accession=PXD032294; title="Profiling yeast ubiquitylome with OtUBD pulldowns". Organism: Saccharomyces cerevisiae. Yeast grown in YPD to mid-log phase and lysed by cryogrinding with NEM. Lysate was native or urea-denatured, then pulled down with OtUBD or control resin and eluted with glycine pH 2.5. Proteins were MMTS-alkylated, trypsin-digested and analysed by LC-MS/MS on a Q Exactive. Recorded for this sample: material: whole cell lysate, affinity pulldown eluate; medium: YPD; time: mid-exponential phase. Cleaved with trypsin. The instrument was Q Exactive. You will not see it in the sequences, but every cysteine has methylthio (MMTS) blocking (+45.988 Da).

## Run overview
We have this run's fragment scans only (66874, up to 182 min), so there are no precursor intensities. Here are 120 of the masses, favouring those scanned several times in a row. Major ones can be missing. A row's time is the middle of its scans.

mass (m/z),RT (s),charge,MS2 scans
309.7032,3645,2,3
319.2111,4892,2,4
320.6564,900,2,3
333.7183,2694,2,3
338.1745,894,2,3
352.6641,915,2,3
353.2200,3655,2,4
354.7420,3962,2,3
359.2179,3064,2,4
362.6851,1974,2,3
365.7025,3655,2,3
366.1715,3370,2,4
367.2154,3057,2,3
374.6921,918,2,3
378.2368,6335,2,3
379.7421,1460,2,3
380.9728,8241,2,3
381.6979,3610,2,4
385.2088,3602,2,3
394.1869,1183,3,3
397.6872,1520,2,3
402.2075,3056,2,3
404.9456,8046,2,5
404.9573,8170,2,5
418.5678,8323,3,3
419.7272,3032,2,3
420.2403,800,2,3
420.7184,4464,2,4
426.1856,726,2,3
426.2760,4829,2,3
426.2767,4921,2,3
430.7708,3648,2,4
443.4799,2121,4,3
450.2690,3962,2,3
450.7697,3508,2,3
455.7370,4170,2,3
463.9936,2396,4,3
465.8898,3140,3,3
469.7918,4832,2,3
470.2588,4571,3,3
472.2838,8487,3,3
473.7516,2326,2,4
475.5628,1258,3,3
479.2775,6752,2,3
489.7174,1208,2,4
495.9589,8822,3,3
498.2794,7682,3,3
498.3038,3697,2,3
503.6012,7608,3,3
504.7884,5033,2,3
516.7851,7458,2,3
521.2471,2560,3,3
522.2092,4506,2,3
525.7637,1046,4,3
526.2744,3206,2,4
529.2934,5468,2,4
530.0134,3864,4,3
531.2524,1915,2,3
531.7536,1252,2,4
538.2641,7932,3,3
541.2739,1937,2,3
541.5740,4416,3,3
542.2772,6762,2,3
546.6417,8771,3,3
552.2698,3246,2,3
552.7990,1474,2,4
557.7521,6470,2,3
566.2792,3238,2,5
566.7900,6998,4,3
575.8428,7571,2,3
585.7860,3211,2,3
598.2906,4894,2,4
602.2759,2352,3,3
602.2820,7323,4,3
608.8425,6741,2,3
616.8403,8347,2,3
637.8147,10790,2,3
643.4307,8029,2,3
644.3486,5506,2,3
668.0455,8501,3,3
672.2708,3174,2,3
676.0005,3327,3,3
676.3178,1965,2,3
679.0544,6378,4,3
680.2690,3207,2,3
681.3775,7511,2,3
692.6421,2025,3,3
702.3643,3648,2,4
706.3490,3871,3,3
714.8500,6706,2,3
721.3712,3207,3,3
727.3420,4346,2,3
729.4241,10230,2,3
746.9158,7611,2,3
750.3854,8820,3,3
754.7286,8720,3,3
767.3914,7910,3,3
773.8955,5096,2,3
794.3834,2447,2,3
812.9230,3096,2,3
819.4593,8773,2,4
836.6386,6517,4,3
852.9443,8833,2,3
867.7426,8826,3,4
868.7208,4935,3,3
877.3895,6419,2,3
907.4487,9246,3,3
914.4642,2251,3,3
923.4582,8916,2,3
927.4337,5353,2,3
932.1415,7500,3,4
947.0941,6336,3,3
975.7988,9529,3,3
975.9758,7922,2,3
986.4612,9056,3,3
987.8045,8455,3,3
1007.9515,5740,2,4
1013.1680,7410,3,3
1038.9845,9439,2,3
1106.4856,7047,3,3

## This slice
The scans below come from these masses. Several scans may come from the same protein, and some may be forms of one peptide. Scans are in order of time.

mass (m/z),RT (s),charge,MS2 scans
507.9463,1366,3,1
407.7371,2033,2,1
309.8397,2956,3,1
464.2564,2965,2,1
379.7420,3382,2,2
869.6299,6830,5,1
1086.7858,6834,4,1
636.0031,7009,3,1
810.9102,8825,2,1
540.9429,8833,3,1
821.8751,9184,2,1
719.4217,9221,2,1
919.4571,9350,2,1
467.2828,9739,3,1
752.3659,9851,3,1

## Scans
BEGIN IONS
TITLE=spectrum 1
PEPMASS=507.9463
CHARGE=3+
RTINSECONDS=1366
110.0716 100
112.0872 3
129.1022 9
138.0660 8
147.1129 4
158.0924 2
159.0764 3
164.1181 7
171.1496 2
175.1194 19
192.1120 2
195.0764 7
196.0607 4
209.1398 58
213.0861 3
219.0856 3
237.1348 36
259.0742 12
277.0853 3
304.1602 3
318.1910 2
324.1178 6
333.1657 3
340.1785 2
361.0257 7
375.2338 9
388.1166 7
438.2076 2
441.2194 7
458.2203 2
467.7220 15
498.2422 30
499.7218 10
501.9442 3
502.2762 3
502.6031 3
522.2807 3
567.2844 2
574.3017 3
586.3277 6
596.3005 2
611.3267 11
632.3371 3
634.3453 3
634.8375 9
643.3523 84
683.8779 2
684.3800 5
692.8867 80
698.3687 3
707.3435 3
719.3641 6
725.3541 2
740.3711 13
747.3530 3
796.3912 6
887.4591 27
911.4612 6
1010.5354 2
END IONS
Sequence: HVNKRPASGAEISR (prob. 99%)
Protein: Fimbrin (SAC6, P32599)
Fragment annotation:
- 110.0716: immonium H
- 112.0872: immonium R-NH3
- 158.0924: y1-NH3
- 159.0764: int. AS
- 175.1194: y1
- 209.1398: a2
- 237.1348: b2
- 318.1910: b5++
- 333.1657: b3-H2O
- 375.2338: y3
- 501.9442: p-H2O+++
- 502.2762: p-NH3+++
- 522.2807: y10++
- 574.3017: b11++
- 586.3277: y11++
- 632.3371: y6
- 634.3453: y12-H2O++
- 634.8375: y12-NH3++
- 643.3523: y12++
- 683.8779: y13-H2O++
- 684.3800: y13-NH3++
- 692.8867: y13++
- 719.3641: y7
- 887.4591: y9
Looks chimeric with: EM[Oxidation]ELGHER, 2+, precursor 508.73. Ions: b2 277.0853, y2 304.1602, y3 441.2194, y4 498.2422, y5 611.3267, y6 740.3711

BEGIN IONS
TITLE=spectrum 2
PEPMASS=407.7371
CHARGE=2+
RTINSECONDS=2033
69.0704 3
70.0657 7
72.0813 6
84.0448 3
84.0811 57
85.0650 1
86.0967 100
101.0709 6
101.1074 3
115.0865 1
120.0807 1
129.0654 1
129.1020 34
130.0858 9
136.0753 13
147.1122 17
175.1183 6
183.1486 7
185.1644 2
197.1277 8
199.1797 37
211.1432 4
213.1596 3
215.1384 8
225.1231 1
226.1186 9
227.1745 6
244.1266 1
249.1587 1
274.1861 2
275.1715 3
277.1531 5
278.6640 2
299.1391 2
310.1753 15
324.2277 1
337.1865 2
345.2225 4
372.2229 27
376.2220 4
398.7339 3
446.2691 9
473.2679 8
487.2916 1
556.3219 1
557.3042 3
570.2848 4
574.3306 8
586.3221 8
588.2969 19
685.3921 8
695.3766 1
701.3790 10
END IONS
Sequence: IIDTPQK (prob. 99%)
Protein: Coatomer subunit beta (SEC26, P41810)
Fragment annotation:
- 70.0657: immonium P
- 84.0448: immonium Q-NH3
- 84.0811: immonium K-NH3
- 86.0967: immonium L/I
- 101.0709: immonium Q
- 101.1074: immonium K
- 129.1020: y1-H2O
- 130.0858: y1-NH3
- 147.1122: y1
- 199.1797: a2
- 226.1186: int. PQ
- 227.1745: b2
- 275.1715: y2
- 372.2229: y3
- 398.7339: p-H2O++
- 473.2679: y4
- 570.2848: y5-H2O
- 588.2969: y5
- 701.3790: y6

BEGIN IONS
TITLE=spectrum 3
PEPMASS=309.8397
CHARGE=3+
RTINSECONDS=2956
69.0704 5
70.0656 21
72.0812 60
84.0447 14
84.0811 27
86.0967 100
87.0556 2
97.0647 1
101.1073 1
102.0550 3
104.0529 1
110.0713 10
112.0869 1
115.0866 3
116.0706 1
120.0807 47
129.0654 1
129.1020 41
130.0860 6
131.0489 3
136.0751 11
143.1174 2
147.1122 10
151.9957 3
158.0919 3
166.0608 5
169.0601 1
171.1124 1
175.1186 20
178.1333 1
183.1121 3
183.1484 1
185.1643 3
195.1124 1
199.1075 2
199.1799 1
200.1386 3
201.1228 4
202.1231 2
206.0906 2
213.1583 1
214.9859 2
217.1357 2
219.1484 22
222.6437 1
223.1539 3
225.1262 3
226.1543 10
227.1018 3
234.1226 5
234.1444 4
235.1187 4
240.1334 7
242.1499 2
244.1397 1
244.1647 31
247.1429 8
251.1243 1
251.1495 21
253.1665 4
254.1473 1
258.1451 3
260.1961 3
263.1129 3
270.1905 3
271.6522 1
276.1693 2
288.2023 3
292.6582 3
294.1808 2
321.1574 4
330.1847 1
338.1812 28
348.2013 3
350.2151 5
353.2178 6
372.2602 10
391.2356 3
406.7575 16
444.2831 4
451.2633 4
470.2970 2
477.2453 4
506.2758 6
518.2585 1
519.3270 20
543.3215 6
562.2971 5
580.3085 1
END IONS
Sequence: LHPELYR (prob. 95%)
Protein: Fimbrin (SAC6, P32599)
Fragment annotation:
- 70.0656: immonium P
- 84.0447: immonium E-H2O
- 86.0967: immonium L/I
- 102.0550: immonium E
- 110.0713: immonium H
- 112.0869: immonium R-NH3
- 136.0751: immonium Y
- 158.0919: y1-NH3
- 175.1186: y1
- 223.1539: a2
- 251.1495: b2
- 321.1574: y2-NH3
- 338.1812: y2
- 348.2013: b3
- 451.2633: y3
- 477.2453: b4
- 562.2971: y4-H2O
- 580.3085: y4

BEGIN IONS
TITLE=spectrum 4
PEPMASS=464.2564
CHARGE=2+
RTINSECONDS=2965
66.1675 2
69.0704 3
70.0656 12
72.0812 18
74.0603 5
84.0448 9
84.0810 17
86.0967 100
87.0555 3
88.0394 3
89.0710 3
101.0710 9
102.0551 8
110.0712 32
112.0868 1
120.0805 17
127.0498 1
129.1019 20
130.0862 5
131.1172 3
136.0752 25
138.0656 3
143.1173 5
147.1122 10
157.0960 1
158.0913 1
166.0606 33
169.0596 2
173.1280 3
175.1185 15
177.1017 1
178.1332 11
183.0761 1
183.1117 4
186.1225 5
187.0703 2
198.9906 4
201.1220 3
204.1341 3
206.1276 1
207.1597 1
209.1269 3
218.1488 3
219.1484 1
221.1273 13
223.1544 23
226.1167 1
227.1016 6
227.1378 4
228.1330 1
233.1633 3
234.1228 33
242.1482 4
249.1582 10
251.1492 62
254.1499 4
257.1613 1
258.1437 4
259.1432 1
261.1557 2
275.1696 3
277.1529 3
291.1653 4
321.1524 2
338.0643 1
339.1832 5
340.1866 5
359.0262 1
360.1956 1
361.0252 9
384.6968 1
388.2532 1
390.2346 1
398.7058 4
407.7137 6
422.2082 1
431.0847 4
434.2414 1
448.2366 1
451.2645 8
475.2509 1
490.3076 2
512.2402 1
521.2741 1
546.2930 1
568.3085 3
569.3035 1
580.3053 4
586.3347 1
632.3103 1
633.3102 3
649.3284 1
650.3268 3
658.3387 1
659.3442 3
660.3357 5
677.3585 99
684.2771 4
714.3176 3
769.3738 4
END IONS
The same neutral mass as scan 3, in a different charge state and at about the same time. The peaks in common include that scan's b2, y1, y3 and y4.
Sequence: LHPELYR (prob. 98%)
Protein: Fimbrin (SAC6, P32599)
Fragment annotation:
- 70.0656: immonium P
- 84.0448: immonium E-H2O
- 86.0967: immonium L/I
- 102.0551: immonium E
- 110.0712: immonium H
- 112.0868: immonium R-NH3
- 136.0752: immonium Y
- 158.0913: y1-NH3
- 175.1185: y1
- 223.1544: a2
- 227.1016: int. PE
- 249.1582: int. LY-CO
- 251.1492: b2
- 277.1529: int. LY
- 321.1524: y2-NH3
- 339.1832: y5++
- 340.1866: int. PEL
- 398.7058: y6-H2O++
- 407.7137: y6++
- 434.2414: y3-NH3
- 451.2645: y3
- 580.3053: y4
- 659.3442: y5-H2O
- 660.3357: y5-NH3
- 677.3585: y5

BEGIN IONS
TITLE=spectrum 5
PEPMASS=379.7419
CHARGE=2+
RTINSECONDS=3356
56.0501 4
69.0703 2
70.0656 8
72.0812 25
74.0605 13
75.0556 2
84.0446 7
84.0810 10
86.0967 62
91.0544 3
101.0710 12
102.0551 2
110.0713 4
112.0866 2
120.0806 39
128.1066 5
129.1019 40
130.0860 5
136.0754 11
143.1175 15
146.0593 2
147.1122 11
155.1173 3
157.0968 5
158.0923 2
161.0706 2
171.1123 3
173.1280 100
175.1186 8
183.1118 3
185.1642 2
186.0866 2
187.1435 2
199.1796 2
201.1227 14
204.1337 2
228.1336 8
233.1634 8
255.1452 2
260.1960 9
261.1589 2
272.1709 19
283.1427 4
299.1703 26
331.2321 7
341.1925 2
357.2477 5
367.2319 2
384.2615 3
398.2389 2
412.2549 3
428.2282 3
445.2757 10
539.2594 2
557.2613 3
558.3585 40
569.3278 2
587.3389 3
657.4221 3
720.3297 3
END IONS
Sequence: TVINALK (prob. 99%)
Protein: Coatomer subunit beta (SEC26, P41810)
Fragment annotation:
- 72.0812: immonium V
- 74.0605: a1
- 84.0810: immonium K-NH3
- 86.0967: immonium L/I
- 129.1019: y1-H2O
- 130.0860: y1-NH3
- 147.1122: y1
- 158.0923: int. NA-CO
- 173.1280: a2
- 183.1118: b2-H2O
- 186.0866: int. NA
- 201.1227: b2
- 228.1336: int. IN
- 260.1960: y2
- 299.1703: int. INA
- 331.2321: y3
- 398.2389: int. VINA
- 412.2549: int. INAL
- 445.2757: y4
- 558.3585: y5
- 657.4221: y6

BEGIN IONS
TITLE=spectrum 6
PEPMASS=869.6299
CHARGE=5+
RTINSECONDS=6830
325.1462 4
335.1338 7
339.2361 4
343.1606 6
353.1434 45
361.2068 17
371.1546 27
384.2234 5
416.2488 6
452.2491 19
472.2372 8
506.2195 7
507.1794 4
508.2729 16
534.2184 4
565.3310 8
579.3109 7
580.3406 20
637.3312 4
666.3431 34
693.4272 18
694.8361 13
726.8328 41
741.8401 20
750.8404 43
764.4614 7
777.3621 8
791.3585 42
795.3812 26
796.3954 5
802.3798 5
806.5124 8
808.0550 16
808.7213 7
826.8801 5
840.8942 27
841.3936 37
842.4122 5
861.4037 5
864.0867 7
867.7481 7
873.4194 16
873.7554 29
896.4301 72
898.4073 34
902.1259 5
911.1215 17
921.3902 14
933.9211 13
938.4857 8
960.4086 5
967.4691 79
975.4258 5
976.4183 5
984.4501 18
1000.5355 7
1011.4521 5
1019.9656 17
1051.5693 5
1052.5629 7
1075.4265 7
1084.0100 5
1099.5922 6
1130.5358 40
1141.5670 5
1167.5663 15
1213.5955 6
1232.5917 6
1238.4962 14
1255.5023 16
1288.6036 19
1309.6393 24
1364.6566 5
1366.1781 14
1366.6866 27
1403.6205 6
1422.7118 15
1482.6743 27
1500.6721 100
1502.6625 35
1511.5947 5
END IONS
Sequence: KLTQNQEHTEENEVDATAKPTGPVILPDGTYATESAFDVK (prob. 99%)
Protein: Coatomer subunit beta (SEC26, P41810)
Fragment annotation:
- 343.1606: int. NEV
- 361.2068: y3
- 371.1546: int. PDGT
- 384.2234: int. KPTG
- 452.2491: int. PTGPV
- 508.2729: y4
- 534.2184: int. PDGTY
- 565.3310: int. PTGPVI
- 579.3109: y5
- 666.3431: y6
- 726.8328: b12++
- 741.8401: y14-H2O++
- 750.8404: y14++
- 791.3585: b13++
- 795.3812: y7
- 808.0550: b22+++
- 840.8942: b14++
- 841.3936: b14++ iso1
- 873.4194: b24+++
- 873.7554: b24+++ iso1
- 896.4301: y8
- 898.4073: b15++
- 911.1215: b25+++
- 933.9211: b16++
- 967.4691: y9
- 984.4501: b17++
- 1011.4521: b18-NH3++
- 1019.9656: b18++
- 1084.0100: b19++
- 1130.5358: y10
- 1288.6036: y12
- 1309.6393: b24++
- 1366.1781: b25++
- 1366.6866: b25++ iso1
- 1403.6205: y13
- 1422.7118: b26++
- 1482.6743: y14-H2O
- 1500.6721: y14

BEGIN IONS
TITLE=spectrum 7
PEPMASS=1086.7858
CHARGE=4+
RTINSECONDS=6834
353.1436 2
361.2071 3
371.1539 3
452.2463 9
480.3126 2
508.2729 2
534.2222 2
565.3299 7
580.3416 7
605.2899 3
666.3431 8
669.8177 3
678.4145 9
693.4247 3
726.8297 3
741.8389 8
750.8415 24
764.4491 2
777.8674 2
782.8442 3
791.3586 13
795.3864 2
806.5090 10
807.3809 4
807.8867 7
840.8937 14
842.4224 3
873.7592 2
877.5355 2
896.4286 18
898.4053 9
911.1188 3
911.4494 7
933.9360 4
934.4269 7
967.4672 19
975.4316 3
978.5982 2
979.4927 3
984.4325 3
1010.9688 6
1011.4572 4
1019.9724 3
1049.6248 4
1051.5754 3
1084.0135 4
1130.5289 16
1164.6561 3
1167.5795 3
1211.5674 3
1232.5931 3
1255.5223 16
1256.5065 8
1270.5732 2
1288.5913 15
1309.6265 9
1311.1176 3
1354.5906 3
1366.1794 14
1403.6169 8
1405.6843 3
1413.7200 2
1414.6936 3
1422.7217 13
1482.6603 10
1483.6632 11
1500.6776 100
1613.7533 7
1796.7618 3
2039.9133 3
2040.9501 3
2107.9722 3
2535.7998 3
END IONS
The same neutral mass as scan 6, at another charge and at about the same time. The peaks in common include that scan's y7, y8, y9, y10, y12, y13, y14 and y14++.
Sequence: KLTQNQEHTEENEVDATAKPTGPVILPDGTYATESAFDVK (prob. 99%)
Protein: Coatomer subunit beta (SEC26, P41810)
Fragment annotation:
- 361.2071: y3
- 371.1539: int. PDGT
- 452.2463: int. PTGPV
- 508.2729: y4
- 565.3299: int. PTGPVI
- 605.2899: b10++
- 666.3431: y6
- 669.8177: b11++
- 726.8297: b12++
- 741.8389: y14-H2O++
- 750.8415: y14++
- 782.8442: b13-NH3++
- 791.3586: b13++
- 795.3864: y7
- 807.3809: y15++
- 807.8867: y15++ iso1
- 840.8937: b14++
- 842.4224: b7
- 896.4286: y8
- 898.4053: b15++
- 911.1188: b25+++
- 911.4494: b25+++ iso1
- 933.9360: b16++
- 967.4672: y9
- 975.4316: b17-H2O++
- 979.4927: b8
- 984.4325: b17++
- 1010.9688: b18-H2O++
- 1011.4572: b18-NH3++
- 1019.9724: b18++
- 1084.0135: b19++
- 1130.5289: y10
- 1211.5674: b22++
- 1270.5732: y12-H2O
- 1288.5913: y12
- 1309.6265: b24++
- 1366.1794: b25++
- 1403.6169: y13
- 1413.7200: b26-H2O++
- 1422.7217: b26++
- 1482.6603: y14-H2O
- 1483.6632: y14-NH3
- 1500.6776: y14
- 1613.7533: y15
- 2040.9501: b38-H2O++

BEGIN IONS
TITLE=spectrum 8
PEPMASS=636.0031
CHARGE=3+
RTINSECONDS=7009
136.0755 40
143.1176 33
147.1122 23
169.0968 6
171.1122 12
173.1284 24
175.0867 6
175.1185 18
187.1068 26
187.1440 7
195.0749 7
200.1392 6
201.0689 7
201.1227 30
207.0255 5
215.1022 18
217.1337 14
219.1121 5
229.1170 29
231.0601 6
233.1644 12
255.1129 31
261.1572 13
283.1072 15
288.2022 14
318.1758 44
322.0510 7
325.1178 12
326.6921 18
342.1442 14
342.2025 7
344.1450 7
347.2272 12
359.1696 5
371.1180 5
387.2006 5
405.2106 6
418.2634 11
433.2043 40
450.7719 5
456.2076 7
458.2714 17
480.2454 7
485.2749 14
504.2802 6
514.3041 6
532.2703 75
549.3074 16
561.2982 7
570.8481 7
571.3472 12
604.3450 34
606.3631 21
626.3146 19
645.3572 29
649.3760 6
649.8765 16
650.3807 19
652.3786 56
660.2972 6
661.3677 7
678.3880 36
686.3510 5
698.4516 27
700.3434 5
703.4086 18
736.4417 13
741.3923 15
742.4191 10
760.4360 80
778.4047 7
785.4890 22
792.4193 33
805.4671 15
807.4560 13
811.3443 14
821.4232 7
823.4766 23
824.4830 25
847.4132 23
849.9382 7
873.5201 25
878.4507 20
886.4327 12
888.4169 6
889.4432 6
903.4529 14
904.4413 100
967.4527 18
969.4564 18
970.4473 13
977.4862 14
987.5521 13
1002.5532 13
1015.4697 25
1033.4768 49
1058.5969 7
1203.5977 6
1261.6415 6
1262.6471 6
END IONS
Sequence: AKGFSLVGIEGSDIVDGNK (prob. 99%)
Protein: Fimbrin (SAC6, P32599)
Fragment annotation:
- 147.1122: y1
- 200.1392: b2
- 261.1572: y2
- 318.1758: y3
- 387.2006: b4-NH3
- 405.2106: int. GFSL
- 433.2043: y4
- 532.2703: y5
- 604.3450: b6
- 645.3572: y6
- 703.4086: b7
- 742.4191: b8-H2O
- 760.4360: b8
- 847.4132: y8
- 873.5201: b9
- 886.4327: y9-H2O
- 904.4413: y9
- 1002.5532: b10
- 1015.4697: y10-H2O
- 1033.4768: y10
- 1203.5977: y12
- 1261.6415: b13
- 1262.6471: b13 iso1

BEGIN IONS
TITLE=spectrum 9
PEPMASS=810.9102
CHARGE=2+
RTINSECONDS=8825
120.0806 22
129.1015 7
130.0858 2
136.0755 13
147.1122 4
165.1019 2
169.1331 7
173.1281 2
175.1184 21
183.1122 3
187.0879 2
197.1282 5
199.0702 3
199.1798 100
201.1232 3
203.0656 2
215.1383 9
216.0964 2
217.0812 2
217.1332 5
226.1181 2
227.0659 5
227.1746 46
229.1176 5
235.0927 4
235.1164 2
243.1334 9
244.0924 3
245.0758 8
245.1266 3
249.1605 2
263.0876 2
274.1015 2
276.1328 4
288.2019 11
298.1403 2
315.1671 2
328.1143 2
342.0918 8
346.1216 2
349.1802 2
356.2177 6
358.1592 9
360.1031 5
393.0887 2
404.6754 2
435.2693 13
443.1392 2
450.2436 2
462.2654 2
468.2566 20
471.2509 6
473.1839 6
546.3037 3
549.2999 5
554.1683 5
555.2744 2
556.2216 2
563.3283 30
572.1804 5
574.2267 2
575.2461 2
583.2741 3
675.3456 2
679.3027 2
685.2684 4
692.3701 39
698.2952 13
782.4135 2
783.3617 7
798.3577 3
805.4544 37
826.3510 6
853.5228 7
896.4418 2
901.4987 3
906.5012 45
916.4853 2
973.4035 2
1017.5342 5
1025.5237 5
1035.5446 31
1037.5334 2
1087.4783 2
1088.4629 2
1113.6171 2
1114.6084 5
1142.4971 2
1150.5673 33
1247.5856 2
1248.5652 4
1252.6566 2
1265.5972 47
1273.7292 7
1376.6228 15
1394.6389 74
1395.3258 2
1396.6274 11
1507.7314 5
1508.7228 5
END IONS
Sequence: LLEDDETLEQFLR (prob. 99%)
Protein: Fimbrin (SAC6, P32599)
Fragment annotation:
- 120.0806: immonium F
- 175.1184: y1
- 197.1282: int. TL-H2O
- 199.1798: a2
- 215.1383: int. TL
- 217.0812: int. ED-CO
- 227.0659: int. ED-H2O
- 227.1746: b2
- 243.1334: int. LE
- 245.0758: int. ED
- 276.1328: int. QF
- 288.2019: y2
- 328.1143: int. DET-H2O
- 342.0918: int. EDD-H2O
- 346.1216: int. DET
- 356.2177: b3
- 358.1592: int. LED
- 360.1031: int. EDD
- 435.2693: y3
- 473.1839: int. LEDD
- 546.3037: y4-NH3
- 563.3283: y4
- 675.3456: y5-NH3
- 692.3701: y5
- 805.4544: y6
- 906.5012: y7
- 1017.5342: y8-H2O
- 1035.5446: y8
- 1150.5673: y9
- 1247.5856: y10-H2O
- 1248.5652: y10-NH3
- 1265.5972: y10
- 1376.6228: y11-H2O
- 1394.6389: y11
- 1507.7314: y12
- 1508.7228: y12 iso1

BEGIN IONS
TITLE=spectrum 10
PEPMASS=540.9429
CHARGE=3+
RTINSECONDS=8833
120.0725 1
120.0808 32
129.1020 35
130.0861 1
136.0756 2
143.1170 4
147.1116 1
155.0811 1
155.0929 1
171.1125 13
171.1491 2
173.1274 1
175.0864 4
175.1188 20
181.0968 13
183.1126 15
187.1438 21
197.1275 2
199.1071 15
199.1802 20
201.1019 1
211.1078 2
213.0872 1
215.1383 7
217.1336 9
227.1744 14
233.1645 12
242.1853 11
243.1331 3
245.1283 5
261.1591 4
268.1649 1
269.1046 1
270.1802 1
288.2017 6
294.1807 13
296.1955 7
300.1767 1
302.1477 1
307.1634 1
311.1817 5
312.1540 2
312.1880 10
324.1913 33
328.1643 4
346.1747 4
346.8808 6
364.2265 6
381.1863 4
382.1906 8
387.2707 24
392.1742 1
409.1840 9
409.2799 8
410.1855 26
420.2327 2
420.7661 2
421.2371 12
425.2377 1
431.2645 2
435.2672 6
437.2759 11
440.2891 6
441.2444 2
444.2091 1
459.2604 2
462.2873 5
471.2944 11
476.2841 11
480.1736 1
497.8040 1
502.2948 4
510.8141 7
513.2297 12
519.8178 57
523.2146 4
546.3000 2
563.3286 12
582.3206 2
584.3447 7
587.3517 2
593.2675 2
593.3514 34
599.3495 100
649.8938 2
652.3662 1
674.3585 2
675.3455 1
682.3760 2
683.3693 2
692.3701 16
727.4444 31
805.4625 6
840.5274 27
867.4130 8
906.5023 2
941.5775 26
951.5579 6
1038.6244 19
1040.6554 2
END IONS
The same neutral mass as scan 9, at another charge and at about the same time. Shared peaks include scan 9's b2, y1, y2, y3, y4, y5, y6 and y7.
Sequence: LLEDDETLEQFLR (prob. 90%)
Protein: Fimbrin (SAC6, P32599)
Fragment annotation:
- 120.0808: immonium F
- 175.1188: y1
- 199.1802: a2
- 227.1744: b2
- 288.2017: y2
- 435.2672: y3
- 546.3000: y4-NH3
- 563.3286: y4
- 674.3585: y5-H2O
- 675.3455: y5-NH3
- 692.3701: y5
- 805.4625: y6
- 906.5023: y7

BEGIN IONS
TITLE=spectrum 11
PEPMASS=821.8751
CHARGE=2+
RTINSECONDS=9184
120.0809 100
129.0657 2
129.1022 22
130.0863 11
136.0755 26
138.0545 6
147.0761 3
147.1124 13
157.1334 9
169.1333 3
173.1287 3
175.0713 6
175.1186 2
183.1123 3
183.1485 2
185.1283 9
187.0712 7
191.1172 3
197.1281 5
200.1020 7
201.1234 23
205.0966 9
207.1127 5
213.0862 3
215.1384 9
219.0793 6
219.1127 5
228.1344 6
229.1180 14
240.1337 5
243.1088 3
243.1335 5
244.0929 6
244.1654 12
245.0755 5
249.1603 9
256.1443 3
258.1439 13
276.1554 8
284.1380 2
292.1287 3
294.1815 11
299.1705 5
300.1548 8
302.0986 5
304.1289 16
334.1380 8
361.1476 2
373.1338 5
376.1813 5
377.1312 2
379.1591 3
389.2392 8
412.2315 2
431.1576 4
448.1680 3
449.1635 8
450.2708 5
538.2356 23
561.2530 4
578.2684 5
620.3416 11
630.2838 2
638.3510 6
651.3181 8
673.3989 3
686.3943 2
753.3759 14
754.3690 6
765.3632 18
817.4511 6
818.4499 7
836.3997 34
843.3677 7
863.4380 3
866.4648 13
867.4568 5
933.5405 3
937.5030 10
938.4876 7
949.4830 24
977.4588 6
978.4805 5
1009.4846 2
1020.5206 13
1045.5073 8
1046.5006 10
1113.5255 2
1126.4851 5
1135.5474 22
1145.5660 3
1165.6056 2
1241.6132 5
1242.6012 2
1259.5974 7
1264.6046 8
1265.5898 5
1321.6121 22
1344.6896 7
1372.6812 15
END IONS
Sequence: SSFGEDALANLCIEK (prob. 99%)
Protein: Coatomer subunit beta (SEC26, P41810)
Fragment annotation:
- 120.0809: immonium F
- 129.1022: y1-H2O
- 130.0863: y1-NH3
- 147.0761: a2
- 147.1124: y1
- 157.1334: int. AL-CO
- 175.0713: b2
- 185.1283: int. AL
- 187.0712: int. GE
- 205.0966: int. FG
- 215.1384: int. IE-CO
- 228.1344: int. NL
- 243.1335: int. IE
- 245.0755: int. ED
- 258.1439: y2-H2O
- 276.1554: y2
- 292.1287: int. SFG
- 299.1705: int. LAN
- 300.1548: int. DAL
- 302.0986: int. GED
- 304.1289: b3-H2O
- 334.1380: int. FGE
- 361.1476: b4-H2O
- 373.1338: int. GEDA
- 377.1312: int. NLC
- 379.1591: b4
- 389.2392: y3
- 448.1680: int. ANLC
- 449.1635: int. FGED
- 538.2356: y4
- 651.3181: y5
- 765.3632: y6
- 836.3997: y7
- 949.4830: y8
- 1020.5206: y9
- 1135.5474: y10
- 1321.6121: y12

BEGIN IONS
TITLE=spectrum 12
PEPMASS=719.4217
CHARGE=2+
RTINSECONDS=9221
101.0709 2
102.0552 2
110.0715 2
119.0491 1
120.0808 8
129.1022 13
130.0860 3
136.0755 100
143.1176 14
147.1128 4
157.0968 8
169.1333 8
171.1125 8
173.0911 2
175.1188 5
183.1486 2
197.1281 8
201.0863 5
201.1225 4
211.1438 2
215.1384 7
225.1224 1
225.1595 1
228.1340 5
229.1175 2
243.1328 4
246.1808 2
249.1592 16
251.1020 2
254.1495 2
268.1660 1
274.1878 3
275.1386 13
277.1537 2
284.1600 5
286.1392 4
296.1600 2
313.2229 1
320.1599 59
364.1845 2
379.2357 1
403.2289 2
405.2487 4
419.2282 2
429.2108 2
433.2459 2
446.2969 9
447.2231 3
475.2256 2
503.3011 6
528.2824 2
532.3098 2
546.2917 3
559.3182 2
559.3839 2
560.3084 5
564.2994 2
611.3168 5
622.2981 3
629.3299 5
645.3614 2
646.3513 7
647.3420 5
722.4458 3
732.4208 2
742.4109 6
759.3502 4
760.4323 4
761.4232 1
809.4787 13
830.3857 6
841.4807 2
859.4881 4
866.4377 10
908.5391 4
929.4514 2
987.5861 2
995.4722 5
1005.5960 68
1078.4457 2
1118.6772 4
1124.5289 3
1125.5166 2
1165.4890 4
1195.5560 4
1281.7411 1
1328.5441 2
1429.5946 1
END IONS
Sequence: GVYIPVSYLSLVK (prob. 99%)
Protein: Lanosterol synthase ERG7 (ERG7, P38604)
Fragment annotation:
- 129.1022: a2
- 130.0860: y1-NH3
- 136.0755: immonium Y
- 147.1128: y1
- 157.0968: b2
- 169.1333: int. PV-CO
- 183.1486: int. IP-CO
- 197.1281: int. PV
- 201.1225: int. LS
- 211.1438: int. IP
- 246.1808: y2
- 249.1592: int. YI-CO
- 251.1020: int. SY
- 277.1537: int. YI
- 284.1600: int. PVS
- 320.1599: b3
- 364.1845: int. SYL
- 405.2487: a4
- 433.2459: b4
- 446.2969: y4
- 447.2231: int. PVSY
- 503.3011: y9++
- 559.3839: y5
- 560.3084: int. PVSYL
- 647.3420: int. PVSYLS
- 722.4458: y6
- 809.4787: y7
- 908.5391: y8
- 987.5861: y9-H2O
- 1005.5960: y9
- 1118.6772: y10
- 1281.7411: y11

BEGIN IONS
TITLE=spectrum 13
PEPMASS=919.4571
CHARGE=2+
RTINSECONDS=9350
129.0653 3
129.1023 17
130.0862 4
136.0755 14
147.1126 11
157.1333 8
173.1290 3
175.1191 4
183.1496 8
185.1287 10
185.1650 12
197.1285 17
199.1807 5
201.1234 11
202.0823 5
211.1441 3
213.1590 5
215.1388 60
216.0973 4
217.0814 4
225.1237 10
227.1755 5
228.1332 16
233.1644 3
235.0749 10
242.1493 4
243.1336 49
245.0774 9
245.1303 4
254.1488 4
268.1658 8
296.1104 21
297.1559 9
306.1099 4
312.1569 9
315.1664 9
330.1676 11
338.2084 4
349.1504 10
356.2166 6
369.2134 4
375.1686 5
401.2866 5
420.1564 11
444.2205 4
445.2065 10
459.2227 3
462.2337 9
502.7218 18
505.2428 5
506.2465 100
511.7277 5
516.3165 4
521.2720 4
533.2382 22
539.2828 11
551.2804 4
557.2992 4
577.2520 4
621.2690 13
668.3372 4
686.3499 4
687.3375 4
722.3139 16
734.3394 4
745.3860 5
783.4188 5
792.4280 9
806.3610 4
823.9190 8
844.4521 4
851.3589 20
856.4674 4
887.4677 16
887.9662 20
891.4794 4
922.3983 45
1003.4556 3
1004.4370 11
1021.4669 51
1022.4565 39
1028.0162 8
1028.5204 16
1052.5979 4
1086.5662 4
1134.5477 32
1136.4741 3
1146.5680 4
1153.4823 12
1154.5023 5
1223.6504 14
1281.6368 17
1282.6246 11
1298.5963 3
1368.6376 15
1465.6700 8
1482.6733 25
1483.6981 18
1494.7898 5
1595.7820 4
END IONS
Sequence: EIINSFIVAETDPICK (prob. 99%)
Protein: Coatomer subunit beta (SEC26, P41810)
Fragment annotation:
- 129.1023: y1-H2O
- 130.0862: y1-NH3
- 147.1126: y1
- 183.1496: int. PI-CO
- 185.1650: int. IV-CO
- 199.1807: int. II-CO
- 202.0823: int. NS
- 211.1441: int. PI
- 213.1590: int. IV
- 215.1388: a2
- 217.0814: int. TD
- 225.1237: b2-H2O
- 227.1755: int. II
- 228.1332: int. IN
- 243.1336: b2
- 296.1104: y2
- 297.1559: int. INS-H2O
- 315.1664: int. INS
- 338.2084: b3-H2O
- 349.1504: int. NSF
- 356.2166: b3
- 462.2337: int. INSF
- 502.7218: y9-NH3++
- 506.2465: y4
- 539.2828: b5-H2O
- 557.2992: b5
- 621.2690: y5
- 686.3499: b6-H2O
- 687.3375: b6-NH3
- 722.3139: y6
- 851.3589: y7
- 922.3983: y8
- 1003.4556: y9-H2O
- 1004.4370: y9-NH3
- 1021.4669: y9
- 1134.5477: y10
- 1281.6368: y11
- 1368.6376: y12
- 1465.6700: y13-NH3
- 1482.6733: y13
- 1595.7820: y14

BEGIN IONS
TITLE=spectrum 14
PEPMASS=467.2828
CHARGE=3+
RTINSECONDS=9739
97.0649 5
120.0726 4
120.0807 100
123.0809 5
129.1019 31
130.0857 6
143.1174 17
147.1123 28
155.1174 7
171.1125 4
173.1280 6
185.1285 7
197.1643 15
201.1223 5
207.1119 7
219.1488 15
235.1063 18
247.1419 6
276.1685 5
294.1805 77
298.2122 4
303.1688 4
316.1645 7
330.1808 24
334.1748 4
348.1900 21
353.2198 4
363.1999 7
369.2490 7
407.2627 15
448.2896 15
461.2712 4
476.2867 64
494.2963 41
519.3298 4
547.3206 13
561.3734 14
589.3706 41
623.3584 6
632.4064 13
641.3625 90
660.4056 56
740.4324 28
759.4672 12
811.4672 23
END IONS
Sequence: KYAILAVFSIFK (prob. 99%)
Protein: Coatomer subunit beta (SEC26, P41810)
Fragment annotation:
- 120.0807: immonium F
- 129.1019: y1-H2O
- 130.0857: y1-NH3
- 143.1174: int. AV-CO
- 147.1123: y1
- 171.1125: int. AV
- 173.1280: int. SI-CO
- 185.1285: int. AI
- 201.1223: int. SI
- 207.1119: int. YA-CO
- 219.1488: int. VF-CO
- 235.1063: int. YA
- 247.1419: int. VF
- 276.1685: y2-H2O
- 294.1805: y2
- 298.2122: int. AIL
- 316.1645: int. VFS-H2O
- 334.1748: int. VFS
- 348.1900: int. YAI
- 363.1999: b3
- 369.2490: int. AILA
- 407.2627: y3
- 448.2896: a4
- 461.2712: int. YAIL
- 476.2867: b4
- 494.2963: y4
- 561.3734: a5
- 589.3706: b5
- 623.3584: y5-H2O
- 632.4064: a6
- 641.3625: y5
- 660.4056: b6
- 740.4324: y6
- 759.4672: b7
- 811.4672: y7

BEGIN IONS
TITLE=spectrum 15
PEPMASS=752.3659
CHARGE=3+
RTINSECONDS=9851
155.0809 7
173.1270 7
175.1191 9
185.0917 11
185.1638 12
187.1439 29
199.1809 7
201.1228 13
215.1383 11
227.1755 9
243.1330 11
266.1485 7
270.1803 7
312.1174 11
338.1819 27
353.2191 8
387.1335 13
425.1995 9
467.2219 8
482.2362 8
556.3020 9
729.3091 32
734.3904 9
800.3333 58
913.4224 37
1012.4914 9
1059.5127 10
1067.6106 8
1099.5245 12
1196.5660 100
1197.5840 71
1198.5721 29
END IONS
Sequence: EAELLEQM[Oxidation]VPSVLACLEYR (prob. 99%)
Protein: Coatomer subunit beta (SEC26, P41810)
Fragment annotation:
- 175.1191: y1
- 185.0917: int. PS
- 199.1809: int. LL-CO
- 215.1383: int. EL-CO
- 227.1755: int. LL
- 243.1330: int. EL
- 312.1174: b3-H2O
- 338.1819: y2
- 425.1995: b4-H2O
- 467.2219: y3
- 556.3020: b5
- 729.3091: y5
- 800.3333: y6
- 913.4224: y7
- 1012.4914: y8
- 1059.5127: b9
- 1099.5245: y9
- 1196.5660: y10

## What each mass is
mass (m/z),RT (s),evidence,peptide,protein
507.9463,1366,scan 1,HVNKRPASGAEISR,SAC6
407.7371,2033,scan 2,IIDTPQK,SEC26
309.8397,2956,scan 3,LHPELYR,SAC6
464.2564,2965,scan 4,LHPELYR,SAC6
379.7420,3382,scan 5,TVINALK,SEC26
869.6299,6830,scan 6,KLTQNQEHTEENEVDATAKPTGPVILPDGTYATESAFDVK,SEC26
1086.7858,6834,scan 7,KLTQNQEHTEENEVDATAKPTGPVILPDGTYATESAFDVK,SEC26
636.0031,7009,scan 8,AKGFSLVGIEGSDIVDGNK,SAC6
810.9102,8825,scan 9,LLEDDETLEQFLR,SAC6
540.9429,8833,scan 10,LLEDDETLEQFLR,SAC6
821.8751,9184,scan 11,SSFGEDALANLCIEK,SEC26
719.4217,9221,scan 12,GVYIPVSYLSLVK,ERG7
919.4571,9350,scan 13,EIINSFIVAETDPICK,SEC26
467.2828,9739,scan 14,KYAILAVFSIFK,SEC26
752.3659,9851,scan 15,EAELLEQM[Oxidation]VPSVLACLEYR,SEC26

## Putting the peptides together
- Scans 1, 3, 4, 8, 9 and 10: 4 peptides of Fimbrin (SAC6, P32599). These scans cover residues 267-286, 459-472 and 488-506 of its 642 residues.
- Scans 2, 5, 6, 7, 11, 13, 14 and 15: 7 peptides of Coatomer subunit beta (SEC26, P41810). These scans cover residues 131-149, 155-166, 177-192, 496-535, 586-592, 785-791 and 916-930 of its 973 residues.